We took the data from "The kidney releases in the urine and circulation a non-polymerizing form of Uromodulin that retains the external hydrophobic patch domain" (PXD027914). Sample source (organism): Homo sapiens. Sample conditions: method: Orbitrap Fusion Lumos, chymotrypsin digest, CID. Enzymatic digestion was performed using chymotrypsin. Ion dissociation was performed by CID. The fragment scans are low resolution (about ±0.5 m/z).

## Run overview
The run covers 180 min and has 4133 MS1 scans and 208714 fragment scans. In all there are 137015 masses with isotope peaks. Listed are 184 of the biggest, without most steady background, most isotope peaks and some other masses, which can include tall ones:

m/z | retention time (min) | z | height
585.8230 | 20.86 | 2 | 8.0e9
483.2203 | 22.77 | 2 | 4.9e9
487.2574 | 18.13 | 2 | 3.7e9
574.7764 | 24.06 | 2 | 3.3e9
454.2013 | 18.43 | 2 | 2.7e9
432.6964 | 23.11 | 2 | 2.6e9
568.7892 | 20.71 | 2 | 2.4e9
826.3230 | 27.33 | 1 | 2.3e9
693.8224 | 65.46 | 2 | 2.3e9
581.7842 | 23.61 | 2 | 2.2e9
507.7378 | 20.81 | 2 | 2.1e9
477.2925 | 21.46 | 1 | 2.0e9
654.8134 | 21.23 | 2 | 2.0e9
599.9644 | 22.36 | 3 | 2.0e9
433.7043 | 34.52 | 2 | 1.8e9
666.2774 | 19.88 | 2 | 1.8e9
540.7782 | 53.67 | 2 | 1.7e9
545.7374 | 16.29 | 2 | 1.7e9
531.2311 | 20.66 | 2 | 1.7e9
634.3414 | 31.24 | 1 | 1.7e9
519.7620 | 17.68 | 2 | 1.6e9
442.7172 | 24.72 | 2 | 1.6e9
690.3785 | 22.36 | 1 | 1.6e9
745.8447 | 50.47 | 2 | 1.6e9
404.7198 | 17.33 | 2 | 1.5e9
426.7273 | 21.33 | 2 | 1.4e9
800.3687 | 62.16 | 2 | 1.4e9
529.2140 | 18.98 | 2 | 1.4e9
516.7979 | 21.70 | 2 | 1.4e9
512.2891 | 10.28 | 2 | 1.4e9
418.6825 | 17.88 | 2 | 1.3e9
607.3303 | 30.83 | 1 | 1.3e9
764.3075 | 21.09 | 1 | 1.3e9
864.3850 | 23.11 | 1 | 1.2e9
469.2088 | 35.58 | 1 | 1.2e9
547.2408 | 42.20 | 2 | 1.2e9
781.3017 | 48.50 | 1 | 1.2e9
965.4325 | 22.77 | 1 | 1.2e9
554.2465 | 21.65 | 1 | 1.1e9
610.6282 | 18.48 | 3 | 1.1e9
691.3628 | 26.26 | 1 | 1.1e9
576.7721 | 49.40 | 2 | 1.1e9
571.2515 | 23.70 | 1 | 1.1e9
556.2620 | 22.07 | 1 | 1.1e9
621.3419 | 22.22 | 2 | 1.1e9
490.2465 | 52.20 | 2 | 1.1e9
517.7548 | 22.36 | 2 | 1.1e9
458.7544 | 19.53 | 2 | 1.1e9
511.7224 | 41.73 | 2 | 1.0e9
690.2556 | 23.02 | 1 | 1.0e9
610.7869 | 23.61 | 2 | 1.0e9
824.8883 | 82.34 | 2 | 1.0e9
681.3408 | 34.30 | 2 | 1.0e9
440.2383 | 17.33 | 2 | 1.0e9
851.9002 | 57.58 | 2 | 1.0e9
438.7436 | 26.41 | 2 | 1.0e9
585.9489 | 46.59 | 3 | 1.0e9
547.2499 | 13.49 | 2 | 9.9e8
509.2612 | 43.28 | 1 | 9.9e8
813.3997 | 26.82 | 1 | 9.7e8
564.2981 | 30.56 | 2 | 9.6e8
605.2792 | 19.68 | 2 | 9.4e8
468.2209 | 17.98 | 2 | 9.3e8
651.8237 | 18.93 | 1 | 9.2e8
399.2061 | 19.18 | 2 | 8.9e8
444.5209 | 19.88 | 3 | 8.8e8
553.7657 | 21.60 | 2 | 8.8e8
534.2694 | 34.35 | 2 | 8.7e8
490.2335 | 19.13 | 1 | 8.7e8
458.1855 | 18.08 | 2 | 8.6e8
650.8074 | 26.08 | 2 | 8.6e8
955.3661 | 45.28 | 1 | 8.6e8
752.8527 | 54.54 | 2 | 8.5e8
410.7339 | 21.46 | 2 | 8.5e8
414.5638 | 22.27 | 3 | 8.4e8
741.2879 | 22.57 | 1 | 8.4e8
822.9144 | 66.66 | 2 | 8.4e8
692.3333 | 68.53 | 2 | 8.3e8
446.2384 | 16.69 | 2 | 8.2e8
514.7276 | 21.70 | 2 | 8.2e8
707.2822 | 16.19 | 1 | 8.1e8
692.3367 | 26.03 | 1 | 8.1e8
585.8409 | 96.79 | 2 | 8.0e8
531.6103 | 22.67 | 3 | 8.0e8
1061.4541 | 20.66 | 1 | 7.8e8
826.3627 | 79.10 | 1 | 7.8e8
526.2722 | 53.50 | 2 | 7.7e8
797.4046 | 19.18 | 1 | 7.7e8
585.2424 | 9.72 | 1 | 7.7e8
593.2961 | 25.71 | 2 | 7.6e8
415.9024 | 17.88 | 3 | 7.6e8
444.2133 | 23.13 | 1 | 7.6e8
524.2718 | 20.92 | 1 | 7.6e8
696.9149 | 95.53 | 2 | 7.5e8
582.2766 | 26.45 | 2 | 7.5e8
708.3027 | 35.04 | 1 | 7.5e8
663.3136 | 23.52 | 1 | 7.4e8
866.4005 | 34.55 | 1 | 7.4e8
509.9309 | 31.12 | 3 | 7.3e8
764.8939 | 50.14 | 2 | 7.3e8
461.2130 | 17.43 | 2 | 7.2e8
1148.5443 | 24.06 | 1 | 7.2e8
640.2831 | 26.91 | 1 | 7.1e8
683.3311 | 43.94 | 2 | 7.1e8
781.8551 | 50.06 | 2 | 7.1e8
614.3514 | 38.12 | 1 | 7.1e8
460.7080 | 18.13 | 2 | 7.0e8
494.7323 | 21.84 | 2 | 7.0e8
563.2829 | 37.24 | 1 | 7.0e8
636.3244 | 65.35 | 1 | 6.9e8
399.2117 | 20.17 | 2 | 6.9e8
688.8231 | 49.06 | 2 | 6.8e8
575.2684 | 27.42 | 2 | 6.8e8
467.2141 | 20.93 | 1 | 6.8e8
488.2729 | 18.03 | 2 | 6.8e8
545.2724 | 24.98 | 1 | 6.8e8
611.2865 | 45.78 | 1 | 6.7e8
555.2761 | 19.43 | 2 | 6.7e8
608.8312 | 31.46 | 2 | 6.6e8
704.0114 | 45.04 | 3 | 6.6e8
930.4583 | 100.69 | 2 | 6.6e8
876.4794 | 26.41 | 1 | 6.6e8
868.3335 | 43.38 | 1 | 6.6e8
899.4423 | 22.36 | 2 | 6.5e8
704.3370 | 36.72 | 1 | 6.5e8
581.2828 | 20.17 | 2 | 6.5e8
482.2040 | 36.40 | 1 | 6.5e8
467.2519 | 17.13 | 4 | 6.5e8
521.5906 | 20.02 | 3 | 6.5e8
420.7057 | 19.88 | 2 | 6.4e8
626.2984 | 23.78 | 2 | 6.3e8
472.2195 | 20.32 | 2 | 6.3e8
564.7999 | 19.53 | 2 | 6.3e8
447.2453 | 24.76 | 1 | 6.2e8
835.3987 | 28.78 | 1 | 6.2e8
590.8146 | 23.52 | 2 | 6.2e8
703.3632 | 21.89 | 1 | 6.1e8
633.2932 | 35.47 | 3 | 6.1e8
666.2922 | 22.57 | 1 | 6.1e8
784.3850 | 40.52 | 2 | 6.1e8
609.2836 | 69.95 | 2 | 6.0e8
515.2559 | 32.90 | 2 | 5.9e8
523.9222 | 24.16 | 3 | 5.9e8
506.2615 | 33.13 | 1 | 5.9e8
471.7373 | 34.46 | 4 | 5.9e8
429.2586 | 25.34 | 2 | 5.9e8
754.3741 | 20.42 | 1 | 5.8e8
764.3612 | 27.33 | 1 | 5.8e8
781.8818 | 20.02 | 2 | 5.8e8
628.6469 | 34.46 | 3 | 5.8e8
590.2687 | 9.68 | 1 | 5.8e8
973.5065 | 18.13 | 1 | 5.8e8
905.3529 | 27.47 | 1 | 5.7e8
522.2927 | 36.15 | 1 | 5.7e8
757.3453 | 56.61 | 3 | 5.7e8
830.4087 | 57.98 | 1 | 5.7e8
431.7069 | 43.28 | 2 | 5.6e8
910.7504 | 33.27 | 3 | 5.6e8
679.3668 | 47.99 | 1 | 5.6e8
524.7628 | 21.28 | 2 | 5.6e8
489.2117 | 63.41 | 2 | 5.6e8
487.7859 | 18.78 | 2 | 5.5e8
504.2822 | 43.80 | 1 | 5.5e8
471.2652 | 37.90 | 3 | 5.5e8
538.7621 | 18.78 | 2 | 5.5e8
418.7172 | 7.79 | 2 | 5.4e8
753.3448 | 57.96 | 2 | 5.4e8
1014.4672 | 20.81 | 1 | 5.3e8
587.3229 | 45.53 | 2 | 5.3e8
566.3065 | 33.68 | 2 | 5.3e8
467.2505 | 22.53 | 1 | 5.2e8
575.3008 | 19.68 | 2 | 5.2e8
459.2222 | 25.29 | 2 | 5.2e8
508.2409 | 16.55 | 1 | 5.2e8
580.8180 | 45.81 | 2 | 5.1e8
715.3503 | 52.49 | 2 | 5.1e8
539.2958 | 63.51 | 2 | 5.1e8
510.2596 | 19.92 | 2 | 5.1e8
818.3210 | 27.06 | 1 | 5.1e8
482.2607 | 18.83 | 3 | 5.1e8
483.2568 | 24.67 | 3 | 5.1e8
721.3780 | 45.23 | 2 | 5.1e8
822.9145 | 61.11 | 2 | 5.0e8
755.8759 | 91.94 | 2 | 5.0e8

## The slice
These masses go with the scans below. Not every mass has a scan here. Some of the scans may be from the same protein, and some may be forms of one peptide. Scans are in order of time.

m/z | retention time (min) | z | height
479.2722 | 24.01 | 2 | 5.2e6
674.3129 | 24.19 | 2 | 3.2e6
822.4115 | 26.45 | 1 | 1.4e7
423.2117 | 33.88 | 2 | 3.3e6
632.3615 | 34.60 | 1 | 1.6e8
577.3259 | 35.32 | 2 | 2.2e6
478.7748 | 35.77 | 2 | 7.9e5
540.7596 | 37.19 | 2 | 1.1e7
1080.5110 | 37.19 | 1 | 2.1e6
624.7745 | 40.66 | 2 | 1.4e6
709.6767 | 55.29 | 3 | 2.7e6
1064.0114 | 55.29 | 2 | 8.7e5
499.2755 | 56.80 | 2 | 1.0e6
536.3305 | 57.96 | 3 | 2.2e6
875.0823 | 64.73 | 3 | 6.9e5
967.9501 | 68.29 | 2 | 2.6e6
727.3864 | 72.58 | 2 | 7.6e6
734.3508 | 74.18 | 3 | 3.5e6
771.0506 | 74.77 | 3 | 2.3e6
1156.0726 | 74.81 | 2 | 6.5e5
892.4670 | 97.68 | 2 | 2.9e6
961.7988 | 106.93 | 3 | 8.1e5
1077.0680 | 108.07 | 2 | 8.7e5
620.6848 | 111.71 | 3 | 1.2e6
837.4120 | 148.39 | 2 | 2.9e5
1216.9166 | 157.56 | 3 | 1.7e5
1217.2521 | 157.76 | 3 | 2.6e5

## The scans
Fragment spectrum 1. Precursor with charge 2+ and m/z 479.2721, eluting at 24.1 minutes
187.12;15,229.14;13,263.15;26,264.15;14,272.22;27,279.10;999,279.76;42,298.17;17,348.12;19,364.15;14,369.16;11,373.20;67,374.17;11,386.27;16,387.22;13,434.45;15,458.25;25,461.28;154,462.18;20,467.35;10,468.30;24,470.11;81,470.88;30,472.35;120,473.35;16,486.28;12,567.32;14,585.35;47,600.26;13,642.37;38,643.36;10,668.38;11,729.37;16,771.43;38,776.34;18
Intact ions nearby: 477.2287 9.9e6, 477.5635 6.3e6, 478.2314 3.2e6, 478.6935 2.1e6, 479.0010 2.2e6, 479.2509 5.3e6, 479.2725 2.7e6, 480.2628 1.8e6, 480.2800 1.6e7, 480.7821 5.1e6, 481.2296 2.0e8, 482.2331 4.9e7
Fragment annotation: y2 +PR 272.22 | y4 +VT 472.35 | y6 +GI 642.37 | y7 +E 771.43 | b5-H2O 468.30 | a5 458.25 | p-H2O 2+ 470.11 | y4 13C 473.35 | y6 13C 643.36
Proposed peptide: VSEGIVTPR (confidence 99%)
Protein: Low-density lipoprotein receptor-related protein 2 (LRP2, P98164)

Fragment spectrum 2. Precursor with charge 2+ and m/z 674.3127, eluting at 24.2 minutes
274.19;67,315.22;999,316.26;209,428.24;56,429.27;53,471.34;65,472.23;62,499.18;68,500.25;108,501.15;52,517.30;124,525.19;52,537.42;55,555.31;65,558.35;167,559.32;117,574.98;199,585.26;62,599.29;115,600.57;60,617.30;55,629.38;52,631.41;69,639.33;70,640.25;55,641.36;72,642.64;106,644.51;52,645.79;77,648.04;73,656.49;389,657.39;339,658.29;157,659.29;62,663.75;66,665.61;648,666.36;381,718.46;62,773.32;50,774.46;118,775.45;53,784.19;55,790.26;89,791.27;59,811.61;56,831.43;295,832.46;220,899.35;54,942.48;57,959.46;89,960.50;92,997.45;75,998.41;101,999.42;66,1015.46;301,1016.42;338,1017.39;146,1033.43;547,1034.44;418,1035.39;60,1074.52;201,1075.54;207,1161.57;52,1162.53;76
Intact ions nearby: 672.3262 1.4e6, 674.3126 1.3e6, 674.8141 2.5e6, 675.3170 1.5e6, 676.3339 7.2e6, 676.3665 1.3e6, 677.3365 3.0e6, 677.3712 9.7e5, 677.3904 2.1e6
Fragment annotation: y3 +PAK 315.22 | y5 +GV 471.34 | y6 +S 558.35 | y8 +TD 774.46 | y9 +G 831.43 | y10 +Q 959.46 | y11 +D 1074.52 | y12 +S 1161.57 | b2 +WS 274.19 | b4 +DQ 517.30 | b7 +GTD 790.26 | b10 +SGV 1033.43 | y10-NH3 942.48 | b4-H2O 499.18 | b4-NH3 500.25 | b7-NH3 773.32 | b10-H2O 1015.46 | b10-NH3 1016.42 | p-H2O 2+ 665.61 | y8 13C 775.45 | b7 13C 791.27 | b10-NH3 13C 1017.39 | b10 13C 1034.44
Proposed peptide: WSDQGTDSGVPAK (confidence 99%)
Protein: Low-density lipoprotein receptor-related protein 2 (LRP2, P98164)

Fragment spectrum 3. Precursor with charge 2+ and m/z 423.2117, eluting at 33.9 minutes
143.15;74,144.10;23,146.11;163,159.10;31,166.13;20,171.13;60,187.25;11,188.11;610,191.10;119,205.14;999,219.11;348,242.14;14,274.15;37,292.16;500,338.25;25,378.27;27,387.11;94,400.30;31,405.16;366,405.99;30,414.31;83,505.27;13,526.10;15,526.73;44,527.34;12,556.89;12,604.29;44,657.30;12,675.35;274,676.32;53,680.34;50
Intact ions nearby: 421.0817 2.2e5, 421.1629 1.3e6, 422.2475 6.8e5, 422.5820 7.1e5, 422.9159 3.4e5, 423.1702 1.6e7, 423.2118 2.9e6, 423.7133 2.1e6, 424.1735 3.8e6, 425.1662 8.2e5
Fragment annotation: y1 +F 166.13 | y5 604.29 | y6 +A 675.35 | y6 2+ 338.25 | b2 +GI 171.13 | b3 +A 242.14 | b7 680.34 | y6-H2O 657.30 | a2 143.15 | p-H2O 2+ 414.31 | y6 13C 676.32
Proposed peptide: GIAVHDSF (confidence 90%)
Protein: Low-density lipoprotein receptor-related protein 2 (LRP2, P98164)

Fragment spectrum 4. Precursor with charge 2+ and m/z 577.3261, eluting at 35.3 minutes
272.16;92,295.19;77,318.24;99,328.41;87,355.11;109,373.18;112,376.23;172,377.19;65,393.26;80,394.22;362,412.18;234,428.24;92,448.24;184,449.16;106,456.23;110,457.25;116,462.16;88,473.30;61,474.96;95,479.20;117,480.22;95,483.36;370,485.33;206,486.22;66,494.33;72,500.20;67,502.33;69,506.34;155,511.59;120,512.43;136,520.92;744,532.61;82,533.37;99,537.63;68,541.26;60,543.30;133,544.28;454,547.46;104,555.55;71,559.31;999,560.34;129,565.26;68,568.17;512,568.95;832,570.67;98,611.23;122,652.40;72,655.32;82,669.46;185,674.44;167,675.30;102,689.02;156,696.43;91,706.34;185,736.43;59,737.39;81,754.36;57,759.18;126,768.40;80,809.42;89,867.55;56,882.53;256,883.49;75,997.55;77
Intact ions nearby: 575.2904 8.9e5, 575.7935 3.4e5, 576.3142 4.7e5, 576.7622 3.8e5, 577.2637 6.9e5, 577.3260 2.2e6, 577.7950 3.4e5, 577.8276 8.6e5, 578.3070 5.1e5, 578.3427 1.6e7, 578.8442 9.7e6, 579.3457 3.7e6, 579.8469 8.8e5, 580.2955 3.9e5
Fragment annotation: y6 669.46 | y7 +V 768.40 | y8 +N 882.53 | y9 +D 997.55 | b2 +RD 272.16 | b4 +NV 485.33 | b6 +PN 696.43 | b7 +L 809.42 | b8 2+ +R 483.36 | y6-NH3 652.40 | b5-NH3 565.26 | a4 457.25 | p-H2O 2+ 568.17 | b4 13C 486.22 | y8 13C 883.49
Proposed peptide: RDNVPNLRGL (confidence 99%)
Protein: Low-density lipoprotein receptor-related protein 2 (LRP2, P98164)

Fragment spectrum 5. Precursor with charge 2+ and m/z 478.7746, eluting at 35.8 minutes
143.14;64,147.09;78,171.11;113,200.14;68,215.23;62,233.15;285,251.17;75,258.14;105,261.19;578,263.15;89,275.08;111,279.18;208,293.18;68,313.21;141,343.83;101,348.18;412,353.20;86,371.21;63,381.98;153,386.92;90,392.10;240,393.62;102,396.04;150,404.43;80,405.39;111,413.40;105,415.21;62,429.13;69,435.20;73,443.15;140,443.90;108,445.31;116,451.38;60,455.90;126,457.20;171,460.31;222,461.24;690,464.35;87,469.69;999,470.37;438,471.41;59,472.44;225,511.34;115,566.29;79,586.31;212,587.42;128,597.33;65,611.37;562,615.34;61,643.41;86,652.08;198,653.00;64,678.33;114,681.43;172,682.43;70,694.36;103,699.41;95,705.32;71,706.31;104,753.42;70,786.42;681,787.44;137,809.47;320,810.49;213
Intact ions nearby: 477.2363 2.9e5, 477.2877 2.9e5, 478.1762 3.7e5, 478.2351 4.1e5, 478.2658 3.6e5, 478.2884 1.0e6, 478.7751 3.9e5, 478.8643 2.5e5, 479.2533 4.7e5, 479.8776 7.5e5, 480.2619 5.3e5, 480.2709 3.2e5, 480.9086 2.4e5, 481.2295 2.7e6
Fragment annotation: y1 +K 147.09 | y4 +PEV 472.44 | y5 +N 586.31 | y6 +L 699.41 | y7 +S 786.42 | b2 +GI 171.11 | b3 +S 258.14 | b4 +L 371.21 | y6-H2O 681.43 | b4-H2O 353.20 | b7-NH3 694.36 | a2 143.14 | p-H2O 2+ 469.69 | y7 13C 787.44
Proposed peptide: GISLNPEVK (confidence 99%)
Protein: Low-density lipoprotein receptor-related protein 2 (LRP2, P98164)

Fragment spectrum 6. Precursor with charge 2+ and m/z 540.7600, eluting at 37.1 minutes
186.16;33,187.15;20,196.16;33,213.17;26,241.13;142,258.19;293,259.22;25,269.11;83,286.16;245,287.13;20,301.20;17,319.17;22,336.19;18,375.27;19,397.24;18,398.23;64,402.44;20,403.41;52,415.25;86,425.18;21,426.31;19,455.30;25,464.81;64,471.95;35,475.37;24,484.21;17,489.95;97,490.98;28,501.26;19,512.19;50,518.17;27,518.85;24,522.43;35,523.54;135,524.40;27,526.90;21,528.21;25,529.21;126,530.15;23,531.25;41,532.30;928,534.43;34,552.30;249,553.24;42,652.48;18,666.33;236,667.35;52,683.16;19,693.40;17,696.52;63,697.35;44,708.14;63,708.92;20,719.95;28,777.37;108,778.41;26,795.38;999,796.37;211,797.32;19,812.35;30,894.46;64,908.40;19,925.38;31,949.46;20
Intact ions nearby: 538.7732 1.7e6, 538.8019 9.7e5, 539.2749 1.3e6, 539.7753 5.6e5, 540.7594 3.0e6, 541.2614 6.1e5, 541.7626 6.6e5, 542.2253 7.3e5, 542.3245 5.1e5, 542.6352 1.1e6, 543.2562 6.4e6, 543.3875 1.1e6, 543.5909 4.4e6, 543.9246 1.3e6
Fragment annotation: y2 +IH 269.11 | y4 +GE 455.30 | y5 +P 552.30 | y6 +N 666.33 | y7 +E 795.38 | y8 +V 894.46 | b2 +WV 286.16 | b3 +E 415.25 | b4 +N 529.21 | b7 +PGE 812.35 | b8 +I 925.38 | y7-H2O 777.37 | b3-H2O 397.24 | b4-NH3 512.19 | a2 258.19 | b4 13C 530.15 | y5 13C 553.24 | y6 13C 667.35 | y7 13C 796.37
Proposed peptide: WVENPGEIH (confidence 99%)
Protein: Low-density lipoprotein receptor-related protein 2 (LRP2, P98164)

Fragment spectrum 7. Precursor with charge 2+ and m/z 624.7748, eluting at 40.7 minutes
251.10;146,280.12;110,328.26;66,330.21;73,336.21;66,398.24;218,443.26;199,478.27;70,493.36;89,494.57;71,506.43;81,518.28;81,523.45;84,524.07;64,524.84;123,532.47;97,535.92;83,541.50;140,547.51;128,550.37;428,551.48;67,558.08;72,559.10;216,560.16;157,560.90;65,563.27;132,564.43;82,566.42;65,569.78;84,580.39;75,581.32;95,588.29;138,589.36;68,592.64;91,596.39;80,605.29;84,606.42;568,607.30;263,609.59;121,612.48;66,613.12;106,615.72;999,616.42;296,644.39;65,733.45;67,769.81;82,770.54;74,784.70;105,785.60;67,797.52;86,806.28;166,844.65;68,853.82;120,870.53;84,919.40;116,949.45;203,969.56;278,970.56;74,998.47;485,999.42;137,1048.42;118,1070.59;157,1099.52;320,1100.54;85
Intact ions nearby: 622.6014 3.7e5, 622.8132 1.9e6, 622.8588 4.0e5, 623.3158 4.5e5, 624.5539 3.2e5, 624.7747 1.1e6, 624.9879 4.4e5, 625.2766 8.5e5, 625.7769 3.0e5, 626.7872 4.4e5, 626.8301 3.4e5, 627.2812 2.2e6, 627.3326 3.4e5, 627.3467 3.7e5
Fragment annotation: y2 +TM 251.10 | y7 806.28 | y8 +L 919.40 | y9 +E 1048.42 | y9 2+ 524.84 | y10 2+ +L 581.32 | b3 +SLE 330.21 | b4 +L 443.26 | b9 998.47 | b10 +T 1099.52 | b10 2+ 550.37 | p-H2O 2+ 615.72 | b9 13C 999.42 | b10 13C 1100.54
Proposed peptide: SLELSDHSETM (confidence 99%)
Protein: Low-density lipoprotein receptor-related protein 2 (LRP2, P98164)

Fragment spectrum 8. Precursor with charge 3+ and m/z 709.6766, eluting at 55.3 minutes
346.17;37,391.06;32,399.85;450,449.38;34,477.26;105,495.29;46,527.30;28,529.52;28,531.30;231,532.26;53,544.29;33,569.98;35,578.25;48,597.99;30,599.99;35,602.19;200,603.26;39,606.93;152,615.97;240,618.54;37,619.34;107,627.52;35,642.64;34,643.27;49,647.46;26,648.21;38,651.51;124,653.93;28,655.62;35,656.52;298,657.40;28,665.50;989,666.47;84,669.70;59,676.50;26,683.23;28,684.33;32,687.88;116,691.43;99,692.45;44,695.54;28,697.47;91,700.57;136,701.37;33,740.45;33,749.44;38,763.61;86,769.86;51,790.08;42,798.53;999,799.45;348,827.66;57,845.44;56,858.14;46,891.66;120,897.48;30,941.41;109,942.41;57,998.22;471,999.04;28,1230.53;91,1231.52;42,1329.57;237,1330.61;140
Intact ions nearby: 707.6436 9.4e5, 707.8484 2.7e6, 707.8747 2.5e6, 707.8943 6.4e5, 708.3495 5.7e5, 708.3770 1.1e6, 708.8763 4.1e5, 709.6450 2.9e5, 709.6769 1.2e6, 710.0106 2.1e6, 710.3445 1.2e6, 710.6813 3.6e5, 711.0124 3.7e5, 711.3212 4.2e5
Fragment annotation: y3 +GRN 346.17 | y5 +GQ 531.30 | y6 +A 602.19 | y8 +PV 798.53 | y8 2+ 399.85 | y9 +V 897.48 | y9 2+ 449.38 | b11 1230.53 | b11 2+ 615.97 | b12 +V 1329.57 | b12 2+ 665.50 | b14 2+ +PV 763.61 | b16 2+ +AG 827.66 | b17 2+ +Q 891.66 | b19 2+ +GR 998.22 | y7-NH3 684.33 | b11-H2O 2+ 606.93 | b12-H2O 2+ 656.52 | y5 13C 532.26 | y6 13C 603.26 | b11 13C 1231.52 | b12 13C 1330.61
Proposed peptide: SLELSDHSETMVPVAGQGRN (confidence 90%)
Protein: Low-density lipoprotein receptor-related protein 2 (LRP2, P98164)

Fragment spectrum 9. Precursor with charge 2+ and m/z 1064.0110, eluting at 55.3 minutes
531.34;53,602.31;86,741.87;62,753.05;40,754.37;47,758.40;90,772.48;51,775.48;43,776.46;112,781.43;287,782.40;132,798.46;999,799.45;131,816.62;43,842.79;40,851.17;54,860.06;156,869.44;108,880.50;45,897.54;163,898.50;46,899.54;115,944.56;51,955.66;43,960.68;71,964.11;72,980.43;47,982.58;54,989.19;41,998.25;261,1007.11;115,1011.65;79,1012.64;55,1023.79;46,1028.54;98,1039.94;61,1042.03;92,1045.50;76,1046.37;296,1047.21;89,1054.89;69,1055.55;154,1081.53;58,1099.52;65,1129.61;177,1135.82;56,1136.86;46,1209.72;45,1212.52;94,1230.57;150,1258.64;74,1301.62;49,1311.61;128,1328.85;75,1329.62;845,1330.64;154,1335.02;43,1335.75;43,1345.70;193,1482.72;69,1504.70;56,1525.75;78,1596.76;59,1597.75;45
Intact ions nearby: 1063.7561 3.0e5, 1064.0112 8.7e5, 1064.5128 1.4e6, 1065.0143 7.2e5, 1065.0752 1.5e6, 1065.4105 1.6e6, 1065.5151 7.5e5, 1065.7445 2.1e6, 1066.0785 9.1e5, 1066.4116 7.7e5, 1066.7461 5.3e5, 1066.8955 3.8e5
Same neutral mass as scan 8, in a different charge state and at about the same time. Recurring here: that scan's b11, b12, b19 2+, y5, y6, y8 and y9.
Fragment annotation: y5 531.34 | y6 +A 602.31 | y8 +PV 798.46 | y9 +V 897.54 | y10 +M 1028.54 | y11 +T 1129.61 | y12 +E 1258.64 | y13 +S 1345.70 | y14 +H 1482.72 | y14 2+ 741.87 | y17 2+ +LSD 899.54 | y18 2+ +E 964.11 | b7 782.40 | b8 +S 869.44 | b10 +ET 1099.52 | b11 +M 1230.57 | b12 +V 1329.62 | b14 +PV 1525.75 | b15 +A 1596.76 | b19 2+ 998.25 | y8-NH3 781.43 | y9-NH3 880.50 | b9-H2O 980.43 | b10-H2O 1081.53 | b11-H2O 1212.52 | b12-H2O 1311.61 | a7 754.37 | a12 1301.62 | y8 13C 799.45 | y9 13C 898.50 | b12 13C 1330.64
Proposed peptide: SLELSDHSETMVPVAGQGRN (confidence 99%)
Protein: Low-density lipoprotein receptor-related protein 2 (LRP2, P98164)

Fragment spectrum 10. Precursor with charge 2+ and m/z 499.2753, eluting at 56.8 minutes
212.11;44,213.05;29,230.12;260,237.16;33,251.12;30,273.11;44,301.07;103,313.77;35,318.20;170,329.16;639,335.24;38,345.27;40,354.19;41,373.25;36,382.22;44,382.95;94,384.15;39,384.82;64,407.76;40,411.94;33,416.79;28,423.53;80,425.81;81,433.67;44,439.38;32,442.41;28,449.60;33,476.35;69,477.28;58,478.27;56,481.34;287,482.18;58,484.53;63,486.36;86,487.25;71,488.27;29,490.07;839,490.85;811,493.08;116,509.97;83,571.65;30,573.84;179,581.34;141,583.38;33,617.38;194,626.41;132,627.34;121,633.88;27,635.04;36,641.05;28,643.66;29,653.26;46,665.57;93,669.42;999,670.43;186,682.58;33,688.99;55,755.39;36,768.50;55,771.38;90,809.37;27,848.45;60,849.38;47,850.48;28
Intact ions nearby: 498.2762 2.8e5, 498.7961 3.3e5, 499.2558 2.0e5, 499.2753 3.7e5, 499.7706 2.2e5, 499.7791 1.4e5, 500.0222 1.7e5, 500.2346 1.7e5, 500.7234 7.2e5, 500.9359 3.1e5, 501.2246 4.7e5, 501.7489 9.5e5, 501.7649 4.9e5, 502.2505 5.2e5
Relative to scan 4, the neutral mass is about 156.10 Da lighter. The peaks in common include that scan's y6 and y7. Moved by the same mass: that scan's b4 to 329.16 (b3 here), b7 to 653.26 (b6 here).
Fragment annotation: y3 +RGL 345.27 | y6 +PNL 669.42 | y7 +V 768.50 | b2 +DN 230.12 | b3 +V 329.16 | b6 +PNL 653.26 | b7 +R 809.37 | b2-H2O 212.11 | b8-H2O 848.45 | a3 301.07 | p-H2O 2+ 490.07 | y6 13C 670.43
Proposed peptide: DNVPNLRGL (confidence 99%)
Protein: Low-density lipoprotein receptor-related protein 2 (LRP2, P98164)

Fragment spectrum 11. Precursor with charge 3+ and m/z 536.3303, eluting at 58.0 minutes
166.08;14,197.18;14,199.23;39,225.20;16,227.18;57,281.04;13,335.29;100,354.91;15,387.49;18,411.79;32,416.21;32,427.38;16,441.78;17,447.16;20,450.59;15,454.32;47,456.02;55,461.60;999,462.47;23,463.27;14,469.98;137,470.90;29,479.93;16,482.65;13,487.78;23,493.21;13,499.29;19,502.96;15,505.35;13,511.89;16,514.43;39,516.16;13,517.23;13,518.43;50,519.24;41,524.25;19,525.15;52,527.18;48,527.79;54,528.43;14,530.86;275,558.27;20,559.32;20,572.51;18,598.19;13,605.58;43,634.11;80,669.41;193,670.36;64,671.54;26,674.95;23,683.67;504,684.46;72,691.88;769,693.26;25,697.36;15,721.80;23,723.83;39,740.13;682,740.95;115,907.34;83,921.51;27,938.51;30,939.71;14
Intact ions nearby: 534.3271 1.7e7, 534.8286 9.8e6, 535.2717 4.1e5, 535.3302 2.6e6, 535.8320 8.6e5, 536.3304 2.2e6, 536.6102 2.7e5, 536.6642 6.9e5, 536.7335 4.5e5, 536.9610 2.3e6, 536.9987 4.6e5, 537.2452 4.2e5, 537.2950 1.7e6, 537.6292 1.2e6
Fragment annotation: y6 669.41 | y6 2+ 335.29 | y11 2+ 634.11 | y12 2+ +V 683.67 | y13 2+ +I 740.13 | b4 454.32 | b8 938.51 | b8 2+ 469.98 | b9 2+ +P 518.43 | b8-NH3 921.51 | y6 13C 670.36
Proposed peptide: KIVLRDNVPNLRGL (confidence 99%)
Protein: Low-density lipoprotein receptor-related protein 2 (LRP2, P98164)

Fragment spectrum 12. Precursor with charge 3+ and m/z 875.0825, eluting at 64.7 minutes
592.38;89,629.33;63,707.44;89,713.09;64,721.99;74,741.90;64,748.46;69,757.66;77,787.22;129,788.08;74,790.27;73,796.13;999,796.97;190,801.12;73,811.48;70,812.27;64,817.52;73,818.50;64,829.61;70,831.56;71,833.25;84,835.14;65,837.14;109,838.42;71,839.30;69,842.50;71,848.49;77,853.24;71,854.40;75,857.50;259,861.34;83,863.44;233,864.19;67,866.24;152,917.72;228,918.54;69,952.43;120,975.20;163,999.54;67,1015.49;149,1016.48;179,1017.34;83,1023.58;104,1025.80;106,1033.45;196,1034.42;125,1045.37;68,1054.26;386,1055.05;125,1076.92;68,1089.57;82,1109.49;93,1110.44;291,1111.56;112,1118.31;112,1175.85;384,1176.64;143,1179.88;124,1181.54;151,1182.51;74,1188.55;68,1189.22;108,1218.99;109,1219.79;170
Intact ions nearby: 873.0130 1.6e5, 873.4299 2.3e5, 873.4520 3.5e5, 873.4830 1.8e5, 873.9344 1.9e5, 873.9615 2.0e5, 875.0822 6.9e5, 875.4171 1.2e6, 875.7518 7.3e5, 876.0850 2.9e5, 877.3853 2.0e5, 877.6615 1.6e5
Fragment annotation: y6 592.38 | y7 +D 707.44 | y8 +M 838.42 | y9 +N 952.43 | y10 +A 1023.58 | y11 +S 1110.44 | y12 +A 1181.54 | y16 2+ 796.13 | y19 2+ +SGV 917.72 | y20 2+ +D 975.20 | y21 2+ +T 1025.80 | y22 2+ +G 1054.26 | y23 2+ +Q 1118.31 | y24 2+ +D 1175.85 | y25 2+ +S 1218.99 | b7 790.27 | b10 +SGV 1033.45 | b14 2+ 721.99 | b16 2+ +AS 801.12 | b24 2+ 1188.55 | b10-H2O 1015.49 | b10 13C 1034.42 | y11 13C 1111.56 | y12 13C 1182.51
Proposed peptide: WSDQGTDSGVPAKIASANMDGTSVKT (confidence 99%)
Protein: Low-density lipoprotein receptor-related protein 2 (LRP2, P98164)

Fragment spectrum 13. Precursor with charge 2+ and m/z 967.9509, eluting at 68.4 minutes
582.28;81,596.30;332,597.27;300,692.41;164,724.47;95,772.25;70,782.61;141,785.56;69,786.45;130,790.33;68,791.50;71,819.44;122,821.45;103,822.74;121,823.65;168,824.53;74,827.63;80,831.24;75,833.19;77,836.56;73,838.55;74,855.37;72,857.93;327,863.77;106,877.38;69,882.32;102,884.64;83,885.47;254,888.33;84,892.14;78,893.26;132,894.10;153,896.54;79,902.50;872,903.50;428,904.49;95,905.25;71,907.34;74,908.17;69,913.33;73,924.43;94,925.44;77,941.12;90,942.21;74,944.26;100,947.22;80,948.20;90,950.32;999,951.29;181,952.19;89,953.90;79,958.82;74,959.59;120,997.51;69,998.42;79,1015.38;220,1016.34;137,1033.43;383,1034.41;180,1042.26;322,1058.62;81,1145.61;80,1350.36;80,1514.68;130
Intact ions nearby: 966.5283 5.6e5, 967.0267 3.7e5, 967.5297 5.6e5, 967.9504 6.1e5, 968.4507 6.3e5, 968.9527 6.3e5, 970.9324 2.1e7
Compared with scan 2, the neutral mass is about 587.28 Da heavier. Shared peaks include scan 2's b7 and b10. Moved by the same mass: scan 2's y3 to 902.50 (y9 here), y5 to 1058.62 (y11 here), y6 to 1145.61 (y12 here).
Fragment annotation: y9 902.50 | y11 +GV 1058.62 | y12 +S 1145.61 | b7 790.33 | b8 +S 877.38 | b10 +GV 1033.43 | y9-NH3 885.47 | b7-H2O 772.25 | b10-H2O 1015.38 | y9 13C 903.50 | b10-H2O 13C 1016.34 | b10 13C 1034.41
Proposed peptide: WSDQGTDSGVPAKIASANM (confidence 90%)
Protein: Low-density lipoprotein receptor-related protein 2 (LRP2, P98164)

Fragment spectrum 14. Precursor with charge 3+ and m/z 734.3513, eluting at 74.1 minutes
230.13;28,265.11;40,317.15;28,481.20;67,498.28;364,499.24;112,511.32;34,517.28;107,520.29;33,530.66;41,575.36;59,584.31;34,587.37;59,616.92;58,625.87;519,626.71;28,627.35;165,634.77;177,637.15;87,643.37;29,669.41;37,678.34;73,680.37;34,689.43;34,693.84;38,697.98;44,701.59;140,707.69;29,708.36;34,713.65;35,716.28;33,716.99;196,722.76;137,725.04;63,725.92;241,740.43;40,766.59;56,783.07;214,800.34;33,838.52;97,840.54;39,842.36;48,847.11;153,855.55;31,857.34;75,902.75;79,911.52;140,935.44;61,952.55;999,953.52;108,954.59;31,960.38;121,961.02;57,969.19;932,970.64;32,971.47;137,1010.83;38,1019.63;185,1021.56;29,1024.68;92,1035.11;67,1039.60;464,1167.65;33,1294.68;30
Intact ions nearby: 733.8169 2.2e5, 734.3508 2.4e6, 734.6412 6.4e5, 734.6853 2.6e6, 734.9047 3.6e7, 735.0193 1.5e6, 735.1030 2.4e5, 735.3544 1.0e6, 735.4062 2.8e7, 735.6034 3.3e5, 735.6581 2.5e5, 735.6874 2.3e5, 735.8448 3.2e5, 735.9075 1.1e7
Fragment annotation: y11 2+ 587.37 | y13 2+ +EV 701.59 | y14 2+ +Y 783.07 | y15 2+ +Q 847.11 | y17 2+ +DE 969.19 | y18 2+ +T 1019.63 | b2 +YT 265.11 | b6 800.34 | b18 2+ 1035.11 | b5 or y12 2+ 637.15 | y16 2+ or b15-H2O 2+ 911.52 | y17-H2O 2+ or y17-NH3 2+ 960.38
Proposed peptide: YTDEQYEVIERVDKATGAN (confidence 99%)
Protein: Low-density lipoprotein receptor-related protein 2 (LRP2, P98164)

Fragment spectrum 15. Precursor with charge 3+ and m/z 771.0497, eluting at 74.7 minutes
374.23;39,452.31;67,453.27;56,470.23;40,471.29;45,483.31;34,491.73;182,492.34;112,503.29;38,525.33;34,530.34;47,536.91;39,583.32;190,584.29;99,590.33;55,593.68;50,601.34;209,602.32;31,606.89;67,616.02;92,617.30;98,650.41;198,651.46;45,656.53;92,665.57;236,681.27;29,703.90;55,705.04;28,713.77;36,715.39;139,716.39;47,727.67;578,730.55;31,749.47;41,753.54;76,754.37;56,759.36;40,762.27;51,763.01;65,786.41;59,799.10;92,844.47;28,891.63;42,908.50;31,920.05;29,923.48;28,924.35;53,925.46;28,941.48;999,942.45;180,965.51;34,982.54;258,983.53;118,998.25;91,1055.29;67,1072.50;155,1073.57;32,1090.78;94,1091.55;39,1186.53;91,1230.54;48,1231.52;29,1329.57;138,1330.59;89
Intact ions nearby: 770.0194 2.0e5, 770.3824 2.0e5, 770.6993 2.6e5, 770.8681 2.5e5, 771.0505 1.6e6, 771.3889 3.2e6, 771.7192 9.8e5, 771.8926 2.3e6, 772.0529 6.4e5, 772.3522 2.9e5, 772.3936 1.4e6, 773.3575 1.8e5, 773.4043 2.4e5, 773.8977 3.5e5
Relative to scan 8, this peptide measures about 184.12 Da heavier. Recurring here: that scan's b11, b11 2+, b12 and b12 2+. Shifted by that mass, divided by the ion's charge: scan 8's b16 2+ to 920.05 (b18 2+ here), y5 to 715.39 (y7 here), y6 to 786.41 (y8 here), y8 to 982.54 (y10 here), y8 2+ to 491.73 (y10 2+ here).
Fragment annotation: y7 715.39 | y8 +A 786.41 | y10 +PV 982.54 | y10 2+ 491.73 | b11 1230.54 | b11 2+ 616.02 | b12 +V 1329.57 | b12 2+ 665.57 | b15 2+ +PVA 799.10 | b18 2+ +GQG 920.05 | b20 2+ +RN 1055.29 | b21 2+ +A 1090.78 | b21 3+ 727.67 | y10-NH3 965.51 | b12-H2O 2+ 656.53 | a6 617.30 | b19 2+ or b9 998.25 | y7 13C 716.39 | y10 13C 983.53 | b11 13C 1231.52 | b12 13C 1330.59
Proposed peptide: SLELSDHSETMVPVAGQGRNAL (confidence 99%)
Protein: Low-density lipoprotein receptor-related protein 2 (LRP2, P98164)

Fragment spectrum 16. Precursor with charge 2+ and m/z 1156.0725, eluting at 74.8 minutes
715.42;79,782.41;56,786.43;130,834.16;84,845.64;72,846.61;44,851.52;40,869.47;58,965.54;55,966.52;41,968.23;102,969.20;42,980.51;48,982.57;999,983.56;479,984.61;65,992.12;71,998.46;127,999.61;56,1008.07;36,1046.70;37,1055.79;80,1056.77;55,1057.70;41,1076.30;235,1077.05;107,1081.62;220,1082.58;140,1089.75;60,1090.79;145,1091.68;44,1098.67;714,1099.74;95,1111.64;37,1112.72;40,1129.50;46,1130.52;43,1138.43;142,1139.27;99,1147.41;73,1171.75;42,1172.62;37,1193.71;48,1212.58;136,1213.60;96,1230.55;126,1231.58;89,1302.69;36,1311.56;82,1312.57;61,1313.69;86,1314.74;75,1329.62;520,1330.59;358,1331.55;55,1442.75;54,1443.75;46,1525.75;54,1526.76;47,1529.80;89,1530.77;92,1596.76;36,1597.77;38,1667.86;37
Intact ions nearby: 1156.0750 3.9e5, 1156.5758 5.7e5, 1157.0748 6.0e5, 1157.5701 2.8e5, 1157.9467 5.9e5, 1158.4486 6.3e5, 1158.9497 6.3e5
Same neutral mass as scan 15, at another charge and at about the same time. Shared peaks include scan 15's b11, b12, b21 2+, y7, y8 and y10.
Fragment annotation: y7 715.42 | y8 +A 786.43 | y10 +PV 982.57 | y11 +V 1081.62 | y13 +TM 1313.69 | y14 +E 1442.75 | y15 +S 1529.80 | y16 2+ +H 834.16 | y21 2+ 1112.72 | b7 782.41 | b8 +S 869.47 | b9 +E 998.46 | b11 +TM 1230.55 | b12 +V 1329.62 | b14 +PV 1525.75 | b15 +A 1596.76 | b21 2+ 1090.79 | y10-NH3 965.54 | b8-H2O 851.52 | b9-H2O 980.51 | b12-H2O 1311.56 | y12 or b11-H2O 1212.58 | y10-NH3 13C 966.52 | y10 13C 983.56 | b9 13C 999.61 | y11 13C 1082.58 | b11 13C 1231.58 | b12-H2O 13C 1312.57 | y13 13C 1314.74 | b12 13C 1330.59 | y14 13C 1443.75 | b14 13C 1526.76 | y15 13C 1530.77 | b15 13C 1597.77
Proposed peptide: SLELSDHSETMVPVAGQGRNAL (confidence 99%)
Protein: Low-density lipoprotein receptor-related protein 2 (LRP2, P98164)

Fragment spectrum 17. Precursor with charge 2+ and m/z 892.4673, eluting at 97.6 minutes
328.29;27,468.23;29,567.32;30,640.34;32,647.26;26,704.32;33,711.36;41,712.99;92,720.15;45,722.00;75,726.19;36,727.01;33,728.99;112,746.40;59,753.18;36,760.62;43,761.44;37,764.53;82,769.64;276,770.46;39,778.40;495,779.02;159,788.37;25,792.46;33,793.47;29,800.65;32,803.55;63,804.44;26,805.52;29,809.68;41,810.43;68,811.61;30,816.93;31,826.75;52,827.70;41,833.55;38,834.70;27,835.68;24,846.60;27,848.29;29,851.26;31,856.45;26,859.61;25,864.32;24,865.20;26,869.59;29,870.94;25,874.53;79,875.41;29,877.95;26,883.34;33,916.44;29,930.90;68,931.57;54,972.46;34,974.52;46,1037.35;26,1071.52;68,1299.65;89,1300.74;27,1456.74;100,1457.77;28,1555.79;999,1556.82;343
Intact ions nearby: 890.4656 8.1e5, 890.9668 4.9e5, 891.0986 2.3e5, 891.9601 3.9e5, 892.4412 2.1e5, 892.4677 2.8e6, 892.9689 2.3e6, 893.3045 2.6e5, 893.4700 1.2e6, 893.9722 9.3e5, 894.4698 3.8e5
Fragment annotation: y3 +VPI 328.29 | y9 974.52 | y12 +PEV 1299.65 | b7 711.36 | b8 +V 810.43 | b14 1456.74 | b14 2+ 728.99 | b15 +V 1555.79 | b15 2+ 778.40 | b5-NH3 468.23 | b8-H2O 792.46 | b15-H2O 2+ 769.64 | b8 13C 811.61 | y12 13C 1300.74 | b14 13C 1457.77 | b15 13C 1556.82
Proposed peptide: GISLNPEVKSNDAMVPI (confidence 99%)
Protein: Low-density lipoprotein receptor-related protein 2 (LRP2, P98164)

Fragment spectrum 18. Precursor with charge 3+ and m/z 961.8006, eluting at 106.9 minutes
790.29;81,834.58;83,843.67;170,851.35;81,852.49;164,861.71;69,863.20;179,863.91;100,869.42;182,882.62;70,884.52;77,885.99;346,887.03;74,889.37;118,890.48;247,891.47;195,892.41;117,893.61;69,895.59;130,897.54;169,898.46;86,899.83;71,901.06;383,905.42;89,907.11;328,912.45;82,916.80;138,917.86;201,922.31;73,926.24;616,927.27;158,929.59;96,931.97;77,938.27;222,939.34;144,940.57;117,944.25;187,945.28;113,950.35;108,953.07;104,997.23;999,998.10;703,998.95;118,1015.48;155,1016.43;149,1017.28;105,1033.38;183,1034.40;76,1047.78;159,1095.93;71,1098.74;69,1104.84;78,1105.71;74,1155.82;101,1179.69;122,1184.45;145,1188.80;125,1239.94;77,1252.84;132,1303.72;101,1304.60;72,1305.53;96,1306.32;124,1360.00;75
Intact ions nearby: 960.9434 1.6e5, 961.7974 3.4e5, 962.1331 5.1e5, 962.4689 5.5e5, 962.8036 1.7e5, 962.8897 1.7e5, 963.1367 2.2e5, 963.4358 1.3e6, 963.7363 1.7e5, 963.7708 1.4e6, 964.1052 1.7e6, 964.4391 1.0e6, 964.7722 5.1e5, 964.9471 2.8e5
Relative to scan 12, the neutral mass is about 260.15 Da heavier. Shared peaks include that scan's b7, b10 and b24 2+. Shifted by that mass, divided by the ion's charge: that scan's y6 to 852.49 (y8 here), y8 to 1098.74 (y10 here), y16 2+ to 926.24 (y18 2+ here), y19 2+ to 1047.78 (y21 2+ here), y21 2+ to 1155.82 (y23 2+ here).
Fragment annotation: y8 852.49 | y10 +MD 1098.74 | y18 2+ 926.24 | y21 2+ +SGV 1047.78 | y23 2+ +TD 1155.82 | b7 790.29 | b10 +SGV 1033.38 | b24 2+ 1188.80 | b25 2+ +K 1252.84 | b27 2+ +TL 1360.00 | b27 3+ 907.11 | b10-H2O 1015.48 | b18-H2O 2+ 884.52 | b12-NH3 or y24 2+ 1184.45 | b10 13C 1034.40
Proposed peptide: WSDQGTDSGVPAKIASANMDGTSVKTLF (confidence 90%)
Protein: Low-density lipoprotein receptor-related protein 2 (LRP2, P98164)

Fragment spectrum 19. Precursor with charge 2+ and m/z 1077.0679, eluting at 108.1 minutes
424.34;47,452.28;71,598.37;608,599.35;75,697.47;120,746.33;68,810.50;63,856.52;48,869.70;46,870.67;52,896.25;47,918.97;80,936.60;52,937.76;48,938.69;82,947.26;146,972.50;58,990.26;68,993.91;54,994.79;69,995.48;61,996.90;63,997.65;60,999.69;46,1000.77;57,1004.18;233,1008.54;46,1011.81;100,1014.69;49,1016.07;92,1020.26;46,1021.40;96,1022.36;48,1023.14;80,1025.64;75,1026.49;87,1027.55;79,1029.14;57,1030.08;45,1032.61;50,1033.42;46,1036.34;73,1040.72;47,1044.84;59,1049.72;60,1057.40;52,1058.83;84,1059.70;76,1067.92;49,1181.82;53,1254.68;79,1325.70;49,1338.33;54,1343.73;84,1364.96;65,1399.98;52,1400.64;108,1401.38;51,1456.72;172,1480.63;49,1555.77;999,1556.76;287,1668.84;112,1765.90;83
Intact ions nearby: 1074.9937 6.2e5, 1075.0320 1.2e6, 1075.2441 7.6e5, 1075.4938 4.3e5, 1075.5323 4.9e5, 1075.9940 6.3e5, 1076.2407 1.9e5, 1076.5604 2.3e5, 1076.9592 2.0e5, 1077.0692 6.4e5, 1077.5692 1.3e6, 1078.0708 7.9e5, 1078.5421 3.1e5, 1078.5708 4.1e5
Compared with scan 17, this peptide measures about 369.20 Da heavier. The peaks in common include scan 17's b14 and b15. Shifted by that mass: that scan's y3 to 697.47 (y7 here), y9 to 1343.73 (y13 here), y12 to 1668.84 (y16 here).
Fragment annotation: y6 598.37 | y7 +V 697.47 | y10 +DAM 1014.69 | y13 +KSN 1343.73 | y16 +PEV 1668.84 | b9 938.69 | b10 +S 1025.64 | b12 +ND 1254.68 | b14 +AM 1456.72 | b15 +V 1555.77 | b17 +PI 1765.90 | b18 2+ +A 918.97 | b20 2+ +GI 1004.18 | b10-NH3 1008.54 | y6 13C 599.35 | b15 13C 1556.76
Proposed peptide: GISLNPEVKSNDAMVPIAGIQ (confidence 99%)
Protein: Low-density lipoprotein receptor-related protein 2 (LRP2, P98164)

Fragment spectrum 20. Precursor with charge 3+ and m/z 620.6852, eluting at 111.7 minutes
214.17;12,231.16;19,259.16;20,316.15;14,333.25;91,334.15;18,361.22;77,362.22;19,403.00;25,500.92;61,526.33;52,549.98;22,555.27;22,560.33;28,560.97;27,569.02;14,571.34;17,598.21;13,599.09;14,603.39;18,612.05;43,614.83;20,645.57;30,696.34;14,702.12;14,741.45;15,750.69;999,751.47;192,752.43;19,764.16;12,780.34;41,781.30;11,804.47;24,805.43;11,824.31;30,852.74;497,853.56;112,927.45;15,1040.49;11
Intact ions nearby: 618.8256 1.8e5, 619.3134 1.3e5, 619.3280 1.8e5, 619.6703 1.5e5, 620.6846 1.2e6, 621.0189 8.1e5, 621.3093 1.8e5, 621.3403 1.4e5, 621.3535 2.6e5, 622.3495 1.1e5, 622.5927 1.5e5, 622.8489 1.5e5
Fragment annotation: y7 804.47 | y7 2+ 403.00 | y12 2+ 645.57 | y14 2+ +PI 750.69 | y15 3+ +F 549.98 | y16 2+ +G 852.74 | b4 361.22 | a4 333.25 | b4 13C 362.22 | y7 13C 805.43
Proposed peptide: GVGFPIGITVDPARGKLY (confidence 90%)
Protein: Low-density lipoprotein receptor-related protein 2 (LRP2, P98164)

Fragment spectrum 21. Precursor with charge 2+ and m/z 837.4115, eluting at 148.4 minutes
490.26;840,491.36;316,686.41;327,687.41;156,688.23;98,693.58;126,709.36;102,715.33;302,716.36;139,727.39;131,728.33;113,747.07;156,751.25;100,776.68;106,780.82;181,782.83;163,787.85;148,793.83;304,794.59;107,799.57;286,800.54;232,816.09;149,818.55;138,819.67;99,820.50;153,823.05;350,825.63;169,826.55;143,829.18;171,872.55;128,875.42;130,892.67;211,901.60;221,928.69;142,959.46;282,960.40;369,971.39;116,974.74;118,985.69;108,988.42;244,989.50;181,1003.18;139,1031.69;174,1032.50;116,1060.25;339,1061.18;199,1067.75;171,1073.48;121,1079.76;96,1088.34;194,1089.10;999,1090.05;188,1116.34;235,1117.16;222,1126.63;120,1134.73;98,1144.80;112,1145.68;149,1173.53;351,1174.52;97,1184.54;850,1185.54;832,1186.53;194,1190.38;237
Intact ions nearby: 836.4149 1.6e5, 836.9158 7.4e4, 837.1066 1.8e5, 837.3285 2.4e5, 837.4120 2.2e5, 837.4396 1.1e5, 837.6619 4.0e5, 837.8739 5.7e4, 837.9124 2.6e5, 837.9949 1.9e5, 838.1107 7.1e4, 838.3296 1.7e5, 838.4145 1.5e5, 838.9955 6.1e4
Fragment annotation: y5 490.26 | y7 +PV 686.41 | y8 +L 799.57 | y9 +C[Carbamidomethyl] 959.46 | b6 715.33 | b7 +C[Carbamidomethyl] 875.42 | b8 +L 988.42 | b10 +PV 1184.54 | b8-NH3 971.39 | y5 13C 491.36 | y7 13C 687.41 | b6 13C 716.36 | b8 13C 989.50
Proposed peptide: NAC[Carbamidomethyl]QQIC[Carbamidomethyl]LPVPGGLF (confidence 70%)
Protein: Low-density lipoprotein receptor-related protein 2 (LRP2, P98164), if the peptide is right

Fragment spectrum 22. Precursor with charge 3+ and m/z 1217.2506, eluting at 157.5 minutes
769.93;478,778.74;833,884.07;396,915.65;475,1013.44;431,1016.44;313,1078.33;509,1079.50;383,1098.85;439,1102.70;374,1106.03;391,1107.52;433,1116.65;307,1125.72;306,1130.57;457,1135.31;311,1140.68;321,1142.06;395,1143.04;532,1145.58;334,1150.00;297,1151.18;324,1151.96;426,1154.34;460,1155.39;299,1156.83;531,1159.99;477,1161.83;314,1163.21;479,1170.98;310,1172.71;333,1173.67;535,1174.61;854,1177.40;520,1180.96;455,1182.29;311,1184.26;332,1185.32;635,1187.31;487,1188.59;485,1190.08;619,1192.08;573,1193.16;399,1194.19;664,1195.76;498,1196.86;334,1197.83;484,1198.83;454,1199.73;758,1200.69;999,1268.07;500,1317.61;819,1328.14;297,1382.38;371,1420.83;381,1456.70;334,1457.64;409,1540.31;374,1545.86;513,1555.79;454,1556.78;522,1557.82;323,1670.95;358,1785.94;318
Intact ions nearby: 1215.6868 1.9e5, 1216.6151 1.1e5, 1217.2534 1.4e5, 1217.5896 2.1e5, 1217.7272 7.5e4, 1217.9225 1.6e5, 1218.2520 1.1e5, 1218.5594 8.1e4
Fragment annotation: y8 1016.44 | y26 2+ 1420.83 | b14 1456.70 | b15 +V 1555.79 | b22 2+ 1125.72 | b23 2+ +G 1154.34 | b25 2+ +LD 1268.07 | b26 2+ +V 1317.61 | b27 2+ +E 1382.38 | b32 2+ 1670.95 | b15 13C 1556.78
Proposed peptide: GISLNPEVKSNDAMVPIAGIQN[Deamidated]GLDVEFDDAEQY (confidence 35%) / GISLNPEVKSN[Deamidated]DAMVPIAGIQNGLDVEFDDAEQY (confidence 25%) / GISLN[Deamidated]PEVKSNDAMVPIAGIQNGLDVEFDDAEQY (confidence 20%)
Too few site-determining ions to place the modification firmly.
Protein: Low-density lipoprotein receptor-related protein 2 (LRP2, P98164), if the peptide is right

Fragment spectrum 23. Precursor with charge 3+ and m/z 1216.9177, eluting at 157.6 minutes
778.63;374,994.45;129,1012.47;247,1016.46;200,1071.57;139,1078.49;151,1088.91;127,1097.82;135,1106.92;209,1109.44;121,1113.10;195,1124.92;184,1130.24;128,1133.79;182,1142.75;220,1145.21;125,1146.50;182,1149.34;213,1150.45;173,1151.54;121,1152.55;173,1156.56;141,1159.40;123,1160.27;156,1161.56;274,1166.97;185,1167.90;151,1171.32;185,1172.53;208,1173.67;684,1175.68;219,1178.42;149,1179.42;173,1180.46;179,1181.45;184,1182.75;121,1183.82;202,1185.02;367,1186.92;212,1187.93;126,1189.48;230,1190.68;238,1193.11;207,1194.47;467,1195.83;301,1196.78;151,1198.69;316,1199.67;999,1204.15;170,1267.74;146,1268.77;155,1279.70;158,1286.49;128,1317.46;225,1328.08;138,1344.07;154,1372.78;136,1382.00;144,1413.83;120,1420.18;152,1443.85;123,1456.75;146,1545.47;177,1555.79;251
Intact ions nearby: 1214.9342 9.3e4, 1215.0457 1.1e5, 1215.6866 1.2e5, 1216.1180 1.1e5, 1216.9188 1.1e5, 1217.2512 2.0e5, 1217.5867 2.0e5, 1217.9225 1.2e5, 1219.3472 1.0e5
Against scan 17, the neutral mass is about 1864.81 Da heavier. Recurring here: scan 17's b14, b15 and b15 2+.
Fragment annotation: y8 1016.46 | y26 2+ 1420.18 | b14 1456.75 | b15 +V 1555.79 | b15 2+ 778.63 | b25 2+ 1267.74 | b26 2+ +V 1317.46 | b27 2+ +E 1382.00
Proposed peptide: GISLNPEVKSNDAMVPIAGIQNGLDVEFDDAEQY (confidence 60%)
Protein: Low-density lipoprotein receptor-related protein 2 (LRP2, P98164), if the peptide is right

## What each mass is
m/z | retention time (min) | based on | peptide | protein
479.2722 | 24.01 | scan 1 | VSEGIVTPR | LRP2
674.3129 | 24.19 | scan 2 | WSDQGTDSGVPAK | LRP2
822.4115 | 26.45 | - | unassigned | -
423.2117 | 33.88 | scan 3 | GIAVHDSF | LRP2
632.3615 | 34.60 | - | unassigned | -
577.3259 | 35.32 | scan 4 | RDNVPNLRGL | LRP2
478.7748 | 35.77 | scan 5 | GISLNPEVK | LRP2
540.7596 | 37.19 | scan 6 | WVENPGEIH | LRP2
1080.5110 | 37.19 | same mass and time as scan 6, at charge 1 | WVENPGEIH | LRP2
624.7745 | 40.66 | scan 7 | SLELSDHSETM | LRP2
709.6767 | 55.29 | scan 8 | SLELSDHSETMVPVAGQGRN | LRP2
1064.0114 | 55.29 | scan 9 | SLELSDHSETMVPVAGQGRN | LRP2
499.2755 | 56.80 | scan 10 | DNVPNLRGL | LRP2
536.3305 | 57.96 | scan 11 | KIVLRDNVPNLRGL | LRP2
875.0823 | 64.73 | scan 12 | WSDQGTDSGVPAKIASANMDGTSVKT | LRP2
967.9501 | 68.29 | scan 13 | WSDQGTDSGVPAKIASANM | LRP2
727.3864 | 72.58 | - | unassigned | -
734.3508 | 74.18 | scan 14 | YTDEQYEVIERVDKATGAN | LRP2
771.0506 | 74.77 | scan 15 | SLELSDHSETMVPVAGQGRNAL | LRP2
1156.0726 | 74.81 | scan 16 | SLELSDHSETMVPVAGQGRNAL | LRP2
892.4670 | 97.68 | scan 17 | GISLNPEVKSNDAMVPI | LRP2
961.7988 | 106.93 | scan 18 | WSDQGTDSGVPAKIASANMDGTSVKTLF | LRP2
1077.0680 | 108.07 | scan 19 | GISLNPEVKSNDAMVPIAGIQ | LRP2
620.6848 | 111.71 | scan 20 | GVGFPIGITVDPARGKLY | LRP2
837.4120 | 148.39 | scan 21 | NAC[Carbamidomethyl]QQIC[Carbamidomethyl]LPVPGGLF (uncertain) | LRP2, if the peptide is right
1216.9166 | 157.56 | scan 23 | GISLNPEVKSNDAMVPIAGIQNGLDVEFDDAEQY (uncertain) | LRP2, if the peptide is right
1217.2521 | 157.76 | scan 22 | GISLNPEVKSNDAMVPIAGIQN[Deamidated]GLDVEFDDAEQY (only a guess) | LRP2, if the peptide is right

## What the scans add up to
- Scans 1, 2, 3, 4, 5, 6, 7, 8, 9, 10, 11, 12, 13, 14, 15, 16, 17, 18, 19 and 20: 18 peptides of Low-density lipoprotein receptor-related protein 2 (LRP2, P98164). These scans cover residues 1758-1778, 1794-1802, 1869-1914, 1965-1972, 1975-2007, 2077-2098 and 2229-2237 of its 4655 residues. Scans 21, 22 and 23 may belong here too.